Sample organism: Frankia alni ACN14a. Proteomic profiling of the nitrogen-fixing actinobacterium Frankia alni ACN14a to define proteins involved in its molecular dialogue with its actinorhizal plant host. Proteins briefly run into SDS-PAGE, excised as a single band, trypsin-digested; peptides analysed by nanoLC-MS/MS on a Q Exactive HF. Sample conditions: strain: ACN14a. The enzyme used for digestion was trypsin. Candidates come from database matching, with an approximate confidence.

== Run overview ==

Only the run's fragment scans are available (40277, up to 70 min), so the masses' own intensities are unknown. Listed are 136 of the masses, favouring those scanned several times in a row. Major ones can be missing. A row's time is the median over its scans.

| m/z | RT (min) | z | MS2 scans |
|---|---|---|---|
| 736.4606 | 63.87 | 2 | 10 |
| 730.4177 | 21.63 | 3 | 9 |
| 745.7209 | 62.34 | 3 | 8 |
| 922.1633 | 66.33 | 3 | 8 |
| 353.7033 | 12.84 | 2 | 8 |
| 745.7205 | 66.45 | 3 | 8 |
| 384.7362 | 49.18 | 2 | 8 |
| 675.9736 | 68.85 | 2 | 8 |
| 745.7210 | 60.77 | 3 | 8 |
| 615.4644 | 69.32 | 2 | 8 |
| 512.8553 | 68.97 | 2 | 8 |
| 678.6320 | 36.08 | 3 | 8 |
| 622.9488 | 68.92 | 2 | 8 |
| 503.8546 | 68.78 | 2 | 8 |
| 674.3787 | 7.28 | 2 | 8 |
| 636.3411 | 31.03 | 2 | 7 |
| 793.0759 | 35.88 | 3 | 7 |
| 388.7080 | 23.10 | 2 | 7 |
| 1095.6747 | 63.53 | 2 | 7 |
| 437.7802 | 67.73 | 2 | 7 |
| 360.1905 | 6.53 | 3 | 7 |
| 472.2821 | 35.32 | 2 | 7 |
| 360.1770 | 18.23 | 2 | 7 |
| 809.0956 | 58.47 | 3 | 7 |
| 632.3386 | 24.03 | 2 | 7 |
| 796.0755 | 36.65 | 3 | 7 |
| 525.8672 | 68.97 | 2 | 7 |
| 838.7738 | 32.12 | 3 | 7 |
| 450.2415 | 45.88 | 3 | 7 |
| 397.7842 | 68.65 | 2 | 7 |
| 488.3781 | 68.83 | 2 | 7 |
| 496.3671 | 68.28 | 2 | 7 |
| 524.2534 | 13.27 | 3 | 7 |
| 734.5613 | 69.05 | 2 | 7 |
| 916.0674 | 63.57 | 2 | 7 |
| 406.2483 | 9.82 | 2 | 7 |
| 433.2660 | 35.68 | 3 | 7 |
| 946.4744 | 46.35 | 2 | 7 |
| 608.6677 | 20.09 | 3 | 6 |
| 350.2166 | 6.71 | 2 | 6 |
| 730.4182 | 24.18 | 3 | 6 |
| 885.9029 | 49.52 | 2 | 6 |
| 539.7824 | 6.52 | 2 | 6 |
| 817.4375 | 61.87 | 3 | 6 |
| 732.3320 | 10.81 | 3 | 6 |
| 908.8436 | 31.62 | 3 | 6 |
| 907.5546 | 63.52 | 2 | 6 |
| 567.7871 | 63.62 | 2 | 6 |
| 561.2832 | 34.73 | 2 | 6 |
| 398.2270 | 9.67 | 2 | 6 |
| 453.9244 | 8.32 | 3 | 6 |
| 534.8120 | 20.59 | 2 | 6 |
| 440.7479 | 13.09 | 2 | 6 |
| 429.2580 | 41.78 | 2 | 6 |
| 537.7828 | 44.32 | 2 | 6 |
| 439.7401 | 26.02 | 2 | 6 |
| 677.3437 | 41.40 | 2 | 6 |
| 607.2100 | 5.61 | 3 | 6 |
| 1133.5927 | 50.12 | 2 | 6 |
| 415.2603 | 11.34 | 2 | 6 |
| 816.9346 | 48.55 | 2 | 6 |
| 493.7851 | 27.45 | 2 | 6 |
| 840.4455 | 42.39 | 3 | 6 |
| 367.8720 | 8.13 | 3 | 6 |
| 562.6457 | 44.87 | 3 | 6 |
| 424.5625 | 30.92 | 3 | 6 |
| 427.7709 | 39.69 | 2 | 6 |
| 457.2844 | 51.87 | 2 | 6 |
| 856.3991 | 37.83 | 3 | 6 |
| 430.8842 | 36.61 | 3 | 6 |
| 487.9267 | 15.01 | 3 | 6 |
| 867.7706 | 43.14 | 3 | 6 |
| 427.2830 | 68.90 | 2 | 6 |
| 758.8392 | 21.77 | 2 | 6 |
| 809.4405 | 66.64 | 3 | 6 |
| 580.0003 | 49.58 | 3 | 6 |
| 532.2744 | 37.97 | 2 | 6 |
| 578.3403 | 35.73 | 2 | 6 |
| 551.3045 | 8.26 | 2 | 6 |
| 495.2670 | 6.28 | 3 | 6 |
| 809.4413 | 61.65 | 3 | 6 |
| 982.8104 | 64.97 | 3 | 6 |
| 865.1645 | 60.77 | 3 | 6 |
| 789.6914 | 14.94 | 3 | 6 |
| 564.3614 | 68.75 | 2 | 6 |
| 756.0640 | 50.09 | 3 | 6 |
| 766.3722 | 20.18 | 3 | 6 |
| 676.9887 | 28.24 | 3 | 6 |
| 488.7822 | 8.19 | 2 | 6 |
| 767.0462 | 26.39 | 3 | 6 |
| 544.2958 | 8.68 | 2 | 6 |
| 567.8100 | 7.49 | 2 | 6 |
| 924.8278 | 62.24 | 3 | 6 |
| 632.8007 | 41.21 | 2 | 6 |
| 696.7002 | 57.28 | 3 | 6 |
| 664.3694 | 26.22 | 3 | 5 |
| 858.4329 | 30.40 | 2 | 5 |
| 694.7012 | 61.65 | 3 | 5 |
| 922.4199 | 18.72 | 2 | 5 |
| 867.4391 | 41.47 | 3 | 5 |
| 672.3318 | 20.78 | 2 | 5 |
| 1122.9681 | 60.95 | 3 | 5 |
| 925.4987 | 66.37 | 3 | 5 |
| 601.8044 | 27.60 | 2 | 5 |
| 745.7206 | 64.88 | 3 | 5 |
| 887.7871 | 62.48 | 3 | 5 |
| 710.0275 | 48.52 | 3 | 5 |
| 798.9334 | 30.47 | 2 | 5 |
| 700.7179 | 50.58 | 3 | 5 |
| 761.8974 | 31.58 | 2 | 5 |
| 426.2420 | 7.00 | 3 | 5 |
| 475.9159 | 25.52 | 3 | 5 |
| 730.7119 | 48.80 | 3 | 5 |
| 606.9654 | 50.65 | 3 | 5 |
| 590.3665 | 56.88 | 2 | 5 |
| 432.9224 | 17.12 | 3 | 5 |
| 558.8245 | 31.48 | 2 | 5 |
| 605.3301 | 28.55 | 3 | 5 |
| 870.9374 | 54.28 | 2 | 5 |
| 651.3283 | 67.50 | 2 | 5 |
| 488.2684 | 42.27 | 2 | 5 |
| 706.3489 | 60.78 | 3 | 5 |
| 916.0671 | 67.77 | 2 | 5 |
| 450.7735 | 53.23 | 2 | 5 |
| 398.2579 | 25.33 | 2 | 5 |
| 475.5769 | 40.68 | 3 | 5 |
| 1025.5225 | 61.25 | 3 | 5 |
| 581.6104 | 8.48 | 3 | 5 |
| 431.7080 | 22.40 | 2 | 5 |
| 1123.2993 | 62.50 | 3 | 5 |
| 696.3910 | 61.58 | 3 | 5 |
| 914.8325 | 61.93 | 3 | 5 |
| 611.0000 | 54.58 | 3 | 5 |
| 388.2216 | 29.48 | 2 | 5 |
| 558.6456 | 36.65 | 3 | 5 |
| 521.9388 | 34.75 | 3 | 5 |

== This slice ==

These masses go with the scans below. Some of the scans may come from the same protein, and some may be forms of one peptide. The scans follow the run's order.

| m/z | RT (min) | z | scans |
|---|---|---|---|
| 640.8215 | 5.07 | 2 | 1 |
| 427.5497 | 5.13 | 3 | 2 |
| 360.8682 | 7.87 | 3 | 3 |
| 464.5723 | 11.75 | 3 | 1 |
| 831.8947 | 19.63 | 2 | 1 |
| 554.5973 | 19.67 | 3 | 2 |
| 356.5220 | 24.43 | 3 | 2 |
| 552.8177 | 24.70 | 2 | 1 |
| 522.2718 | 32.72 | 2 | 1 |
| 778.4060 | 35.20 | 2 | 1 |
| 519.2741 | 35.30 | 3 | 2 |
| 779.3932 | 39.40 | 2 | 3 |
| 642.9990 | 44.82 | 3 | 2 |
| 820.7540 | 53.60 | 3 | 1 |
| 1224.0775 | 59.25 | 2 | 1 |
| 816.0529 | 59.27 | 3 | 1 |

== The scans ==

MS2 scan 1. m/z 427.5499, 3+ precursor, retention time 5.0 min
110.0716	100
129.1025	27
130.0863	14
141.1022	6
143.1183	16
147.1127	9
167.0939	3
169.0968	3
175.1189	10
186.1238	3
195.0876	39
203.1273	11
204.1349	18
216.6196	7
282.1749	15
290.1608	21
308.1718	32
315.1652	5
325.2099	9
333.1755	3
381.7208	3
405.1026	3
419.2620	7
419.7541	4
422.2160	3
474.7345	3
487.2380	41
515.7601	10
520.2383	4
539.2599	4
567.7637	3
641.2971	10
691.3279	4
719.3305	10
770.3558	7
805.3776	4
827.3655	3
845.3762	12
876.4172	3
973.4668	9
Possible peptides:
1) HGIPANSRDEGK (confidence 99%)
Source protein: Serine/threonine specific protein phosphatase (pphA, Q0RB14)
Fragment matches:
110.0716 Imm-H
129.1025 y(1)-H2O
130.0863 y(1)-NH3
141.1022 int PA-CO
147.1127 y(1)
167.0939 y(3)(2+)
169.0968 int PA
186.1238 y(2)-H2O
195.0876 b(2)
204.1349 y(2)
290.1608 b(3)-H2O
308.1718 b(3)
315.1652 y(3)-H2O
333.1755 y(3)
474.7345 b(9)(2+)
487.2380 y(9)(2+)
539.2599 b(10)(2+)
567.7637 b(11)(2+)
641.2971 int PANSRD
691.3279 y(6)
805.3776 y(7)
876.4172 y(8)
973.4668 y(9)

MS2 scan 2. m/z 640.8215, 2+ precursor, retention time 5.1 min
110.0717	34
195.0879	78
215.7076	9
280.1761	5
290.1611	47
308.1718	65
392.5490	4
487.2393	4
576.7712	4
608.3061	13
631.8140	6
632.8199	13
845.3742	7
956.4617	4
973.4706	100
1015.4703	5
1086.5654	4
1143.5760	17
Same neutral mass as scan 1, at another charge and at about the same time. Shared peaks include that scan's b(2), b(3), y(9) and y(9)(2+).
Possible peptides:
1) HGIPANSRDEGK (confidence 90%)
Source protein: Serine/threonine specific protein phosphatase (pphA, Q0RB14)
Fragment matches:
110.0717 Imm-H
195.0879 b(2)
280.1761 a(3)
290.1611 b(3)-H2O
308.1718 b(3)
487.2393 y(9)(2+)
631.8140 precursor-H2O(2+)
973.4706 y(9)
1143.5760 y(11)

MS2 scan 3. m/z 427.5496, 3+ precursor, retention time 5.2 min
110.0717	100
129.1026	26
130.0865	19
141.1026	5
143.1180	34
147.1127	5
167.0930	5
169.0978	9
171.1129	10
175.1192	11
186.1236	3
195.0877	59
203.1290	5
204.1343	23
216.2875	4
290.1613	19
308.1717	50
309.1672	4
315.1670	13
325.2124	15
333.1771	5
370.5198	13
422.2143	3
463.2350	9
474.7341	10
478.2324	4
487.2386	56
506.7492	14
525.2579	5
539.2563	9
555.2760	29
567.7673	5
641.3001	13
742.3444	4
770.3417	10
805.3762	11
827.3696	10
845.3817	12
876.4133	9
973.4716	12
The same precursor as scan 1 and at about the same time. Recurring here: that scan's y(1), y(2), y(3), y(3)(2+), y(7), y(8), y(9) and y(9)(2+).
Possible peptides:
1) HGIPANSRDEGK (confidence 99%)
Source protein: Serine/threonine specific protein phosphatase (pphA, Q0RB14)
Fragment matches:
110.0717 Imm-H
129.1026 y(1)-H2O
130.0865 y(1)-NH3
141.1026 int PA-CO
143.1180 int GI-CO
147.1127 y(1)
167.0930 y(3)(2+)
169.0978 int PA
171.1129 int GI
186.1236 y(2)-H2O
195.0877 b(2)
204.1343 y(2)
290.1613 b(3)-H2O
308.1717 b(3)
315.1670 y(3)-H2O
333.1771 y(3)
474.7341 b(9)(2+)
478.2324 y(9)-H2O(2+)
487.2386 y(9)(2+)
539.2563 b(10)(2+)
567.7673 b(11)(2+)
641.3001 int PANSRD
805.3762 y(7)
876.4133 y(8)
973.4716 y(9)

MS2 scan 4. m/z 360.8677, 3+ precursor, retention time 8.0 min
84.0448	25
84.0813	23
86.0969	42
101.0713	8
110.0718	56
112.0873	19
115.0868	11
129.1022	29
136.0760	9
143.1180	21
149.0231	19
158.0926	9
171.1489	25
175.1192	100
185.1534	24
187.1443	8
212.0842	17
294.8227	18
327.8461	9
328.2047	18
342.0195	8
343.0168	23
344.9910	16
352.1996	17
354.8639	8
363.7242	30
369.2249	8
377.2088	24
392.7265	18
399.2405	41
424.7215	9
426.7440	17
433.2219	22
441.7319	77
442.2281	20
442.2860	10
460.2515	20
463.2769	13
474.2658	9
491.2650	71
Possible peptides: not identified

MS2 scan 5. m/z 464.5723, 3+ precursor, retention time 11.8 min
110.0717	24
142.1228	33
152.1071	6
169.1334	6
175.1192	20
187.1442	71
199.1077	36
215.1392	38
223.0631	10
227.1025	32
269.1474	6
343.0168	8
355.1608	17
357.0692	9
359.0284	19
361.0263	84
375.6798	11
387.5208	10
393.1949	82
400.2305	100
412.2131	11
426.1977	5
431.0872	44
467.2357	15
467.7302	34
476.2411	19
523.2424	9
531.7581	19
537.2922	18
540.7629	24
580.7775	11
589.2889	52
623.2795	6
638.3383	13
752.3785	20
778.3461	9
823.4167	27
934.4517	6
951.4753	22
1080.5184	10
Possible peptides:
1) ITPEQANTHPQR (confidence 99%)
Source protein: Serine/threonine specific protein phosphatase (pphA, Q0RB14)
Fragment matches:
110.0717 Imm-H
175.1192 y(1)
187.1442 a(2)
199.1077 int TP
215.1392 b(2)
227.1025 int PE
269.1474 y(4)(2+)
355.1608 int PEQ
393.1949 y(10)(3+)
400.2305 y(3)
412.2131 y(7)(2+)
426.1977 int PEQA
467.2357 y(8)-H2O(2+)
467.7302 y(8)-NH3(2+)
476.2411 y(8)(2+)
531.7581 y(9)-H2O(2+)
537.2922 y(4)
540.7629 y(9)(2+)
580.7775 y(10)-NH3(2+)
589.2889 y(10)(2+)
638.3383 y(5)
752.3785 y(6)
823.4167 y(7)
934.4517 y(8)-NH3
951.4753 y(8)
1080.5184 y(9)

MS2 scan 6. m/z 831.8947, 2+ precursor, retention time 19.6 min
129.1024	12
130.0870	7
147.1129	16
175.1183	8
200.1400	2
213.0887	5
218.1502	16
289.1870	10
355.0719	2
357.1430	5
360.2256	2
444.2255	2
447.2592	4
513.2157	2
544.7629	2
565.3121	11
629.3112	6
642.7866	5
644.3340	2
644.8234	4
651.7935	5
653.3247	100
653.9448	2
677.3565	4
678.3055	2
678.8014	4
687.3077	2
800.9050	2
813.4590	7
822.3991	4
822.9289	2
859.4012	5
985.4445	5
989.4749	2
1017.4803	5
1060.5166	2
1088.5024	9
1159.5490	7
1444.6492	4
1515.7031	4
Possible peptides:
1) SGPDPRYPDTESAAAK isolated at M+1 (confidence 90%)
Source protein: Serine/threonine specific protein phosphatase (pphA, Q0RB14)
Fragment matches:
129.1024 y(1)-H2O
130.0870 y(1)-NH3
147.1129 y(1)
200.1400 y(2)-H2O
213.0887 int PD
218.1502 y(2)
289.1870 y(3)
357.1430 b(4)
360.2256 y(4)
447.2592 y(5)
629.3112 int PDPRY
642.7866 b(12)-H2O(2+)
644.3340 y(12)-H2O(2+)
644.8234 y(12)-NH3(2+)
651.7935 b(12)(2+)
653.3247 y(12)(2+)
677.3565 y(7)
678.3055 b(13)-H2O(2+)
678.8014 b(13)-NH3(2+)
687.3077 b(13)(2+)
822.3991 precursor-H2O(2+)
985.4445 b(9)
1444.6492 b(14)
1515.7031 b(15)

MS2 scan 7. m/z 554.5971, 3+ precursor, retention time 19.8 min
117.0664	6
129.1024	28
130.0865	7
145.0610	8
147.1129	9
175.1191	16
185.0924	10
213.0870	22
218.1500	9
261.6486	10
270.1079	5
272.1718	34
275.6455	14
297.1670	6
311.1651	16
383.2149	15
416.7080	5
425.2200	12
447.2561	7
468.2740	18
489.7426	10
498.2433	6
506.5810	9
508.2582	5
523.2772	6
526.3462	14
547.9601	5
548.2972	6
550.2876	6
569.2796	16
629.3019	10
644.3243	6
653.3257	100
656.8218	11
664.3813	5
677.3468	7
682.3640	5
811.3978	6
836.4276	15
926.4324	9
Possible peptides:
1) SGPDPRYPDTESAAAK (confidence 90%)
Source protein: Serine/threonine specific protein phosphatase (pphA, Q0RB14)
Fragment matches:
117.0664 a(2)
129.1024 y(1)-H2O
130.0865 y(1)-NH3
145.0610 b(2)
147.1129 y(1)
218.1500 y(2)
270.1079 int GPD
447.2561 y(5)
506.5810 y(14)(3+)
629.3019 int PDPRY
644.3243 y(12)-H2O(2+)
653.3257 y(12)(2+)
677.3468 y(7)

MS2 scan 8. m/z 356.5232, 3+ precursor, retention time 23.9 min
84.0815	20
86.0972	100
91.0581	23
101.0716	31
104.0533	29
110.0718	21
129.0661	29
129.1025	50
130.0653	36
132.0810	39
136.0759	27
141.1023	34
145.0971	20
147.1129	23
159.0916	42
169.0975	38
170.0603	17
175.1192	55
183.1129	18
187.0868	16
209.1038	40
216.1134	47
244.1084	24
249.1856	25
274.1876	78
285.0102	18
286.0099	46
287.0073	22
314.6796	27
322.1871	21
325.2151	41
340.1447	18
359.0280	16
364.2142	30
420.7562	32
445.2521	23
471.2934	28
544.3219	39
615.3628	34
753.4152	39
Possible peptides:
1) AGWSYKVEK (confidence 90%)
Source protein: YncI copper-binding domain-containing protein (FRAAL0091, Q0RUG7)
Fragment matches:
84.0815 Imm-K-NH3
101.0716 a(2)
129.0661 b(2)
129.1025 y(1)-H2O
136.0759 Imm-Y
147.1129 y(1)
159.0916 Imm-W
753.4152 y(6)

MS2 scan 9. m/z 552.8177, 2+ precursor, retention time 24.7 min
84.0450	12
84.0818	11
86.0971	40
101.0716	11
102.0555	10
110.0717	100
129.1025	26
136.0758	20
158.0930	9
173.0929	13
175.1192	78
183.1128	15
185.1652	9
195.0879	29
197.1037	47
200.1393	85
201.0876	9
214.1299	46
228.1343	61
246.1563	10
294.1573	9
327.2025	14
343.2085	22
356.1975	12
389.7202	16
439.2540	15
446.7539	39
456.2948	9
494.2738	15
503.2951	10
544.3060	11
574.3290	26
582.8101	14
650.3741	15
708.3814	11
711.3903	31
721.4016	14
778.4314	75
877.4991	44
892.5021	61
Possible peptides:
1) NLVGAGHLPAR (confidence 99%)
Source protein: Pyridine nucleotide-disulfide oxidoreductase domain-containing protein 2 (FRAAL3901, Q0RIX1)
Fragment matches:
86.0971 Imm-L/I
110.0717 Imm-H
158.0930 y(1)-NH3
175.1192 y(1)
200.1393 a(2)
228.1343 b(2)
246.1563 y(2)
327.2025 b(3)
343.2085 y(3)
389.7202 y(8)(2+)
439.2540 y(9)(2+)
456.2948 y(4)
494.2738 b(6)-H2O
544.3060 precursor-NH3(2+)
650.3741 y(6)
778.4314 y(8)
877.4991 y(9)
Apparently also in the isolation window: HGVVTPEQVHASLQR (3+), giving b(2) 195.0879, b(3) 294.1573, y(4) 503.2951, y(5) 574.3290, y(6) 711.3903

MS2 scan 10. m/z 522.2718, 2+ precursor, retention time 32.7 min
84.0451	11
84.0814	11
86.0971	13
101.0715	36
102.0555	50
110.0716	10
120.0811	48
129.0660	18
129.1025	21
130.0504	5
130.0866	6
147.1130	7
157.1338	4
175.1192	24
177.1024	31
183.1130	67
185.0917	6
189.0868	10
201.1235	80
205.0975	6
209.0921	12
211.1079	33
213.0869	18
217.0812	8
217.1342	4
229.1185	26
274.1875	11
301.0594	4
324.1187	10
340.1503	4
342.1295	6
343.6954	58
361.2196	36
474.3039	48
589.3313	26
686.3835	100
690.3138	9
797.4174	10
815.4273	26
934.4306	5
Possible peptides:
1) EVEPDLSVR (confidence 99%)
Source protein: Serine/threonine specific protein phosphatase (pphA, Q0RB14)
Fragment matches:
84.0451 Imm-E-H2O
86.0971 Imm-L/I
102.0555 a(1)
175.1192 y(1)
185.0917 int PD-CO
201.1235 a(2)
211.1079 b(2)-H2O
213.0869 int PD
229.1185 b(2)
274.1875 y(2)
324.1187 int EPD-H2O
340.1503 b(3)-H2O
342.1295 int EPD
343.6954 y(6)(2+)
361.2196 y(3)
474.3039 y(4)
589.3313 y(5)
686.3835 y(6)
797.4174 y(7)-H2O
815.4273 y(7)

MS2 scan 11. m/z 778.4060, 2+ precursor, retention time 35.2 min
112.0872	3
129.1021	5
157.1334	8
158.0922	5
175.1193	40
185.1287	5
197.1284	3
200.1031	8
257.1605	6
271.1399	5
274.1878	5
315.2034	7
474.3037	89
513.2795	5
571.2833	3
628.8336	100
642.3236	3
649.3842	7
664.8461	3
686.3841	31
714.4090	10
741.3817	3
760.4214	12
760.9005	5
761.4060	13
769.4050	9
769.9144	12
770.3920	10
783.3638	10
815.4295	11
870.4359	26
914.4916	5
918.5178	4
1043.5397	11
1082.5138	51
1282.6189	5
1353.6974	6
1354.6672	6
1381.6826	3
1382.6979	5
Relative to scan 10, the neutral mass is about 512.27 Da heavier. The peaks in common include that scan's y(1), y(2), y(4), y(6) and y(7).
Possible peptides:
1) ALDGREVEPDLSVR (confidence 99%)
Source protein: Serine/threonine specific protein phosphatase (pphA, Q0RB14)
Fragment matches:
112.0872 Imm-R-NH3
157.1334 a(2)
158.0922 y(1)-NH3
175.1193 y(1)
185.1287 b(2)
257.1605 y(2)-NH3
274.1878 y(2)
474.3037 y(4)
513.2795 b(5)
628.8336 y(11)(2+)
642.3236 b(6)
686.3841 y(6)
769.4050 precursor-H2O(2+)
815.4295 y(7)
870.4359 b(8)
914.4916 y(8)
1043.5397 y(9)
1082.5138 b(10)
1282.6189 b(12)
1354.6672 y(12)-NH3

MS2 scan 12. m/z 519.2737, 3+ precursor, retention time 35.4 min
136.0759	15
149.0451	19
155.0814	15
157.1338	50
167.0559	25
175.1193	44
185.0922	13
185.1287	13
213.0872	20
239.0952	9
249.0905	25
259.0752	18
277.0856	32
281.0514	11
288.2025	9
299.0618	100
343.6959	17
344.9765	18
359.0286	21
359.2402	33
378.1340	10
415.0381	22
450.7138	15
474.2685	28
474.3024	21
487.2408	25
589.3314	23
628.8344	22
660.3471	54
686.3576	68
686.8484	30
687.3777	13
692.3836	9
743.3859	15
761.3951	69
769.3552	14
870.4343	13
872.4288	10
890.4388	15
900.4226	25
Same neutral mass as scan 11, at another charge and at about the same time. Recurring here: that scan's b(2), b(8), y(1), y(4) and y(11)(2+).
Possible peptides:
1) ALDGREVEPDLSVR (confidence 90%)
Source protein: Serine/threonine specific protein phosphatase (pphA, Q0RB14)
Fragment matches:
157.1338 a(2)
175.1193 y(1)
185.1287 b(2)
343.6959 y(6)(2+)
474.3024 y(4)
589.3314 y(5)
628.8344 y(11)(2+)
870.4343 b(8)

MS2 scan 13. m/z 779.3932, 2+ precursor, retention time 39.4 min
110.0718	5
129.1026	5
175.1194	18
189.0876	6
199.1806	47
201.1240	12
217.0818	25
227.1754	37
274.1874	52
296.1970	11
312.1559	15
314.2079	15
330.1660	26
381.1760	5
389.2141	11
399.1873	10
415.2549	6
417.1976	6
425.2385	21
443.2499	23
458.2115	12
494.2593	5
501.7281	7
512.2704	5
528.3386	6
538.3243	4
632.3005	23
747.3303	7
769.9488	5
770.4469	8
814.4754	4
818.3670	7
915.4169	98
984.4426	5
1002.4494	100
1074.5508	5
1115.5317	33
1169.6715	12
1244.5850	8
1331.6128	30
Possible peptides:
1) LLSEISPADQDDVR (confidence 99%)
Source protein: Serine/threonine specific protein phosphatase (pphA, Q0RB14)
Fragment matches:
175.1194 y(1)
189.0876 int SE-CO
199.1806 a(2)
201.1240 int LS
217.0818 int SE
227.1754 b(2)
274.1874 y(2)
296.1970 b(3)-H2O
312.1559 int LSE-H2O
314.2079 b(3)
330.1660 int LSE
389.2141 y(3)
415.2549 a(4)
417.1976 int SEIS
425.2385 b(4)-H2O
443.2499 b(4)
458.2115 y(8)(2+)
501.7281 y(9)(2+)
538.3243 b(5)-H2O
632.3005 y(5)
747.3303 y(6)
818.3670 y(7)
915.4169 y(8)
984.4426 y(9)-H2O
1002.4494 y(9)
1115.5317 y(10)
1244.5850 y(11)
1331.6128 y(12)

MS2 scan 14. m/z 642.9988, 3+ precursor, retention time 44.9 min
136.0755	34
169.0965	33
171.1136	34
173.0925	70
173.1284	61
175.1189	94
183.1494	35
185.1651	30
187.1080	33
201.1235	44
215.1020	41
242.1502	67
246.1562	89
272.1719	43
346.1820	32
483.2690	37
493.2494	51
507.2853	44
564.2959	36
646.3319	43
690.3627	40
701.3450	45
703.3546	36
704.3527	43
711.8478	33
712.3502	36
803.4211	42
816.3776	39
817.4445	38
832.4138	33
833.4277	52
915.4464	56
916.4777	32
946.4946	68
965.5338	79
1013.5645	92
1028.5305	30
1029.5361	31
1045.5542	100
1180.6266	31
Possible peptides:
1) VDFSVAQGSAPHNFVVPR (confidence 90%)
Source protein: Blue (type 1) copper domain-containing protein (FRAAL6560, Q0RBK1)
Fragment matches:
175.1189 y(1)
187.1080 a(2)
215.1020 b(2)
272.1719 y(2)
483.2690 y(8)(2+)
646.3319 y(12)-NH3(2+)
690.3627 y(13)(2+)
965.5338 y(8)
1180.6266 y(11)

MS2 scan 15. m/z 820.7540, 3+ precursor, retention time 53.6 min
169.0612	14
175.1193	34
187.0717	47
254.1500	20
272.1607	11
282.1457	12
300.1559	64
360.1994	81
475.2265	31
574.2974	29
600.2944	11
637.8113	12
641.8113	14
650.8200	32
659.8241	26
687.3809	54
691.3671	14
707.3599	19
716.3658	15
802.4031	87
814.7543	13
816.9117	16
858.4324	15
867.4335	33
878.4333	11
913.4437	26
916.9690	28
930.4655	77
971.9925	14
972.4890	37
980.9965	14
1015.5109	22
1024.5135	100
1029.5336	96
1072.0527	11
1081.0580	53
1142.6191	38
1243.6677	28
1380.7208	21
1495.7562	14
Possible peptides:
1) EGILSQVTHDHTLVQDLVDQGR (confidence 99%)
Source protein: Serine/threonine specific protein phosphatase (pphA, Q0RB14)
Fragment matches:
169.0612 b(2)-H2O
175.1193 y(1)
187.0717 b(2)
272.1607 a(3)
282.1457 b(3)-H2O
300.1559 b(3)
360.1994 y(3)
475.2265 y(4)
574.2974 y(5)
600.2944 b(11)-H2O(2+)
650.8200 b(12)-H2O(2+)
659.8241 b(12)(2+)
687.3809 y(6)
707.3599 b(13)-H2O(2+)
716.3658 b(13)(2+)
802.4031 y(7)
814.7543 precursor-H2O(3+)
816.9117 y(14)(2+)
858.4324 y(15)-H2O(2+)
867.4335 y(15)(2+)
878.4333 b(16)-H2O(2+)
913.4437 y(8)-NH3
916.9690 y(16)(2+)
930.4655 y(8)
971.9925 y(17)-H2O(2+)
972.4890 y(17)-NH3(2+)
980.9965 y(17)(2+)
1015.5109 y(18)-H2O(2+)
1024.5135 y(18)(2+)
1029.5336 y(9)
1072.0527 y(19)-H2O(2+)
1081.0580 y(19)(2+)
1142.6191 y(10)
1243.6677 y(11)
1380.7208 y(12)
1495.7562 y(13)

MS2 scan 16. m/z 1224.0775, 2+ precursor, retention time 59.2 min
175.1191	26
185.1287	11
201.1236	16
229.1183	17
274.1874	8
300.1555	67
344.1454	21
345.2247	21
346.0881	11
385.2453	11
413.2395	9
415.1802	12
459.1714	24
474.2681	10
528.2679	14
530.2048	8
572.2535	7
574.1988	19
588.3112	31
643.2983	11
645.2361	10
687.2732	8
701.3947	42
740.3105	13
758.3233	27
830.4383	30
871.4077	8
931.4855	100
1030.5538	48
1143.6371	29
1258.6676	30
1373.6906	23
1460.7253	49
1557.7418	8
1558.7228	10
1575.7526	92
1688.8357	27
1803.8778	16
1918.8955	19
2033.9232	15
Possible peptides:
1) LADLDDDIDSDDLVTELNEAVR isolated at M+1 (confidence 99%)
Source protein: Serine/threonine specific protein phosphatase (pphA, Q0RB14)
Fragment matches:
175.1191 y(1)
185.1287 b(2)
201.1236 int VT
229.1183 int DL
274.1874 y(2)
300.1555 b(3)
344.1454 int DLD
345.2247 y(3)
346.0881 int DDD
385.2453 a(4)
413.2395 b(4)
415.1802 int ADLD
459.1714 int DLDD
474.2681 y(4)
528.2679 b(5)
588.3112 y(5)
643.2983 b(6)
701.3947 y(6)
740.3105 b(7)-H2O
758.3233 b(7)
830.4383 y(7)
871.4077 b(8)
931.4855 y(8)
1030.5538 y(9)
1143.6371 y(10)
1258.6676 y(11)
1373.6906 y(12)
1460.7253 y(13)
1557.7418 y(14)-H2O
1558.7228 y(14)-NH3
1575.7526 y(14)
1688.8357 y(15)
1803.8778 y(16)
1918.8955 y(17)
2033.9232 y(18)

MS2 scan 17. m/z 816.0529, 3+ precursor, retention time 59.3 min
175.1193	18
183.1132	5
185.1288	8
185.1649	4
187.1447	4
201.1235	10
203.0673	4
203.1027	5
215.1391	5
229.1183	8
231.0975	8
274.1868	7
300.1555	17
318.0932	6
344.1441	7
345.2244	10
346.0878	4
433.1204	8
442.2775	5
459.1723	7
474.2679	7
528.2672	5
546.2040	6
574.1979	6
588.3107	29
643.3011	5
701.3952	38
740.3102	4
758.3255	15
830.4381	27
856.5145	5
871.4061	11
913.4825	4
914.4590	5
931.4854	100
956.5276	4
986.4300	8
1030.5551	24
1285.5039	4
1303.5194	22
Possible peptides:
1) LADLDDDIDSDDLVTELNEAVR (confidence 99%)
Source protein: Serine/threonine specific protein phosphatase (pphA, Q0RB14)
Fragment matches:
175.1193 y(1)
183.1132 int VT-H2O
185.1288 b(2)
201.1235 int VT
203.0673 int DS
203.1027 int TE-CO
229.1183 int DL
231.0975 int TE
274.1868 y(2)
300.1555 b(3)
318.0932 int DSD
344.1441 int DLD
345.2244 y(3)
346.0878 int DDD
433.1204 int DSDD
459.1723 int DLDD
474.2679 y(4)
528.2672 b(5)
588.3107 y(5)
701.3952 y(6)
740.3102 b(7)-H2O
758.3255 b(7)
830.4381 y(7)
871.4061 b(8)
913.4825 y(8)-H2O
914.4590 y(8)-NH3
931.4854 y(8)
986.4300 b(9)
1030.5551 y(9)
1285.5039 b(12)-H2O
1303.5194 b(12)

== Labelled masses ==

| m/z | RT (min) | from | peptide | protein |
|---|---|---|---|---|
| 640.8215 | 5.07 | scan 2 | HGIPANSRDEGK | pphA |
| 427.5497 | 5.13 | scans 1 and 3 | HGIPANSRDEGK | pphA |
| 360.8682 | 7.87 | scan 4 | unknown | - |
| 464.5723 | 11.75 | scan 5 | ITPEQANTHPQR | pphA |
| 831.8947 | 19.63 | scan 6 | SGPDPRYPDTESAAAK isolated at M+1 | pphA |
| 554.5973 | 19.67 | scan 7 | SGPDPRYPDTESAAAK | pphA |
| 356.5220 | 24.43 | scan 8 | AGWSYKVEK | YncI copper-binding domain-containing protein (Q0RUG7) |
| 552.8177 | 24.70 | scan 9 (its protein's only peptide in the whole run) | NLVGAGHLPAR | Pyridine nucleotide-disulfide oxidoreductase domain-containing protein 2 (Q0RIX1) (rests on one peptide) |
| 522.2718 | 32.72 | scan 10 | EVEPDLSVR | pphA |
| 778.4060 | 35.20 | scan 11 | ALDGREVEPDLSVR | pphA |
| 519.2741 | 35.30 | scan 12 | ALDGREVEPDLSVR | pphA |
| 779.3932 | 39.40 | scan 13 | LLSEISPADQDDVR | pphA |
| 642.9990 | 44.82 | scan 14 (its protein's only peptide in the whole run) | VDFSVAQGSAPHNFVVPR | Blue (type 1) copper domain-containing protein (Q0RBK1) (rests on one peptide) |
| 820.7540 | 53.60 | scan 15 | EGILSQVTHDHTLVQDLVDQGR | pphA |
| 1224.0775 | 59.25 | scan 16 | LADLDDDIDSDDLVTELNEAVR isolated at M+1 | pphA |
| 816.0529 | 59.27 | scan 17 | LADLDDDIDSDDLVTELNEAVR | pphA |

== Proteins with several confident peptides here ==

- Scans 1, 2, 3, 5, 6, 7, 10, 11, 12, 13, 15, 16 and 17: 8 peptides of Serine/threonine specific protein phosphatase (pphA, Q0RB14). These scans cover residues 22-43, 91-124, 130-143, 234-249 and 353-378 of its 444 residues.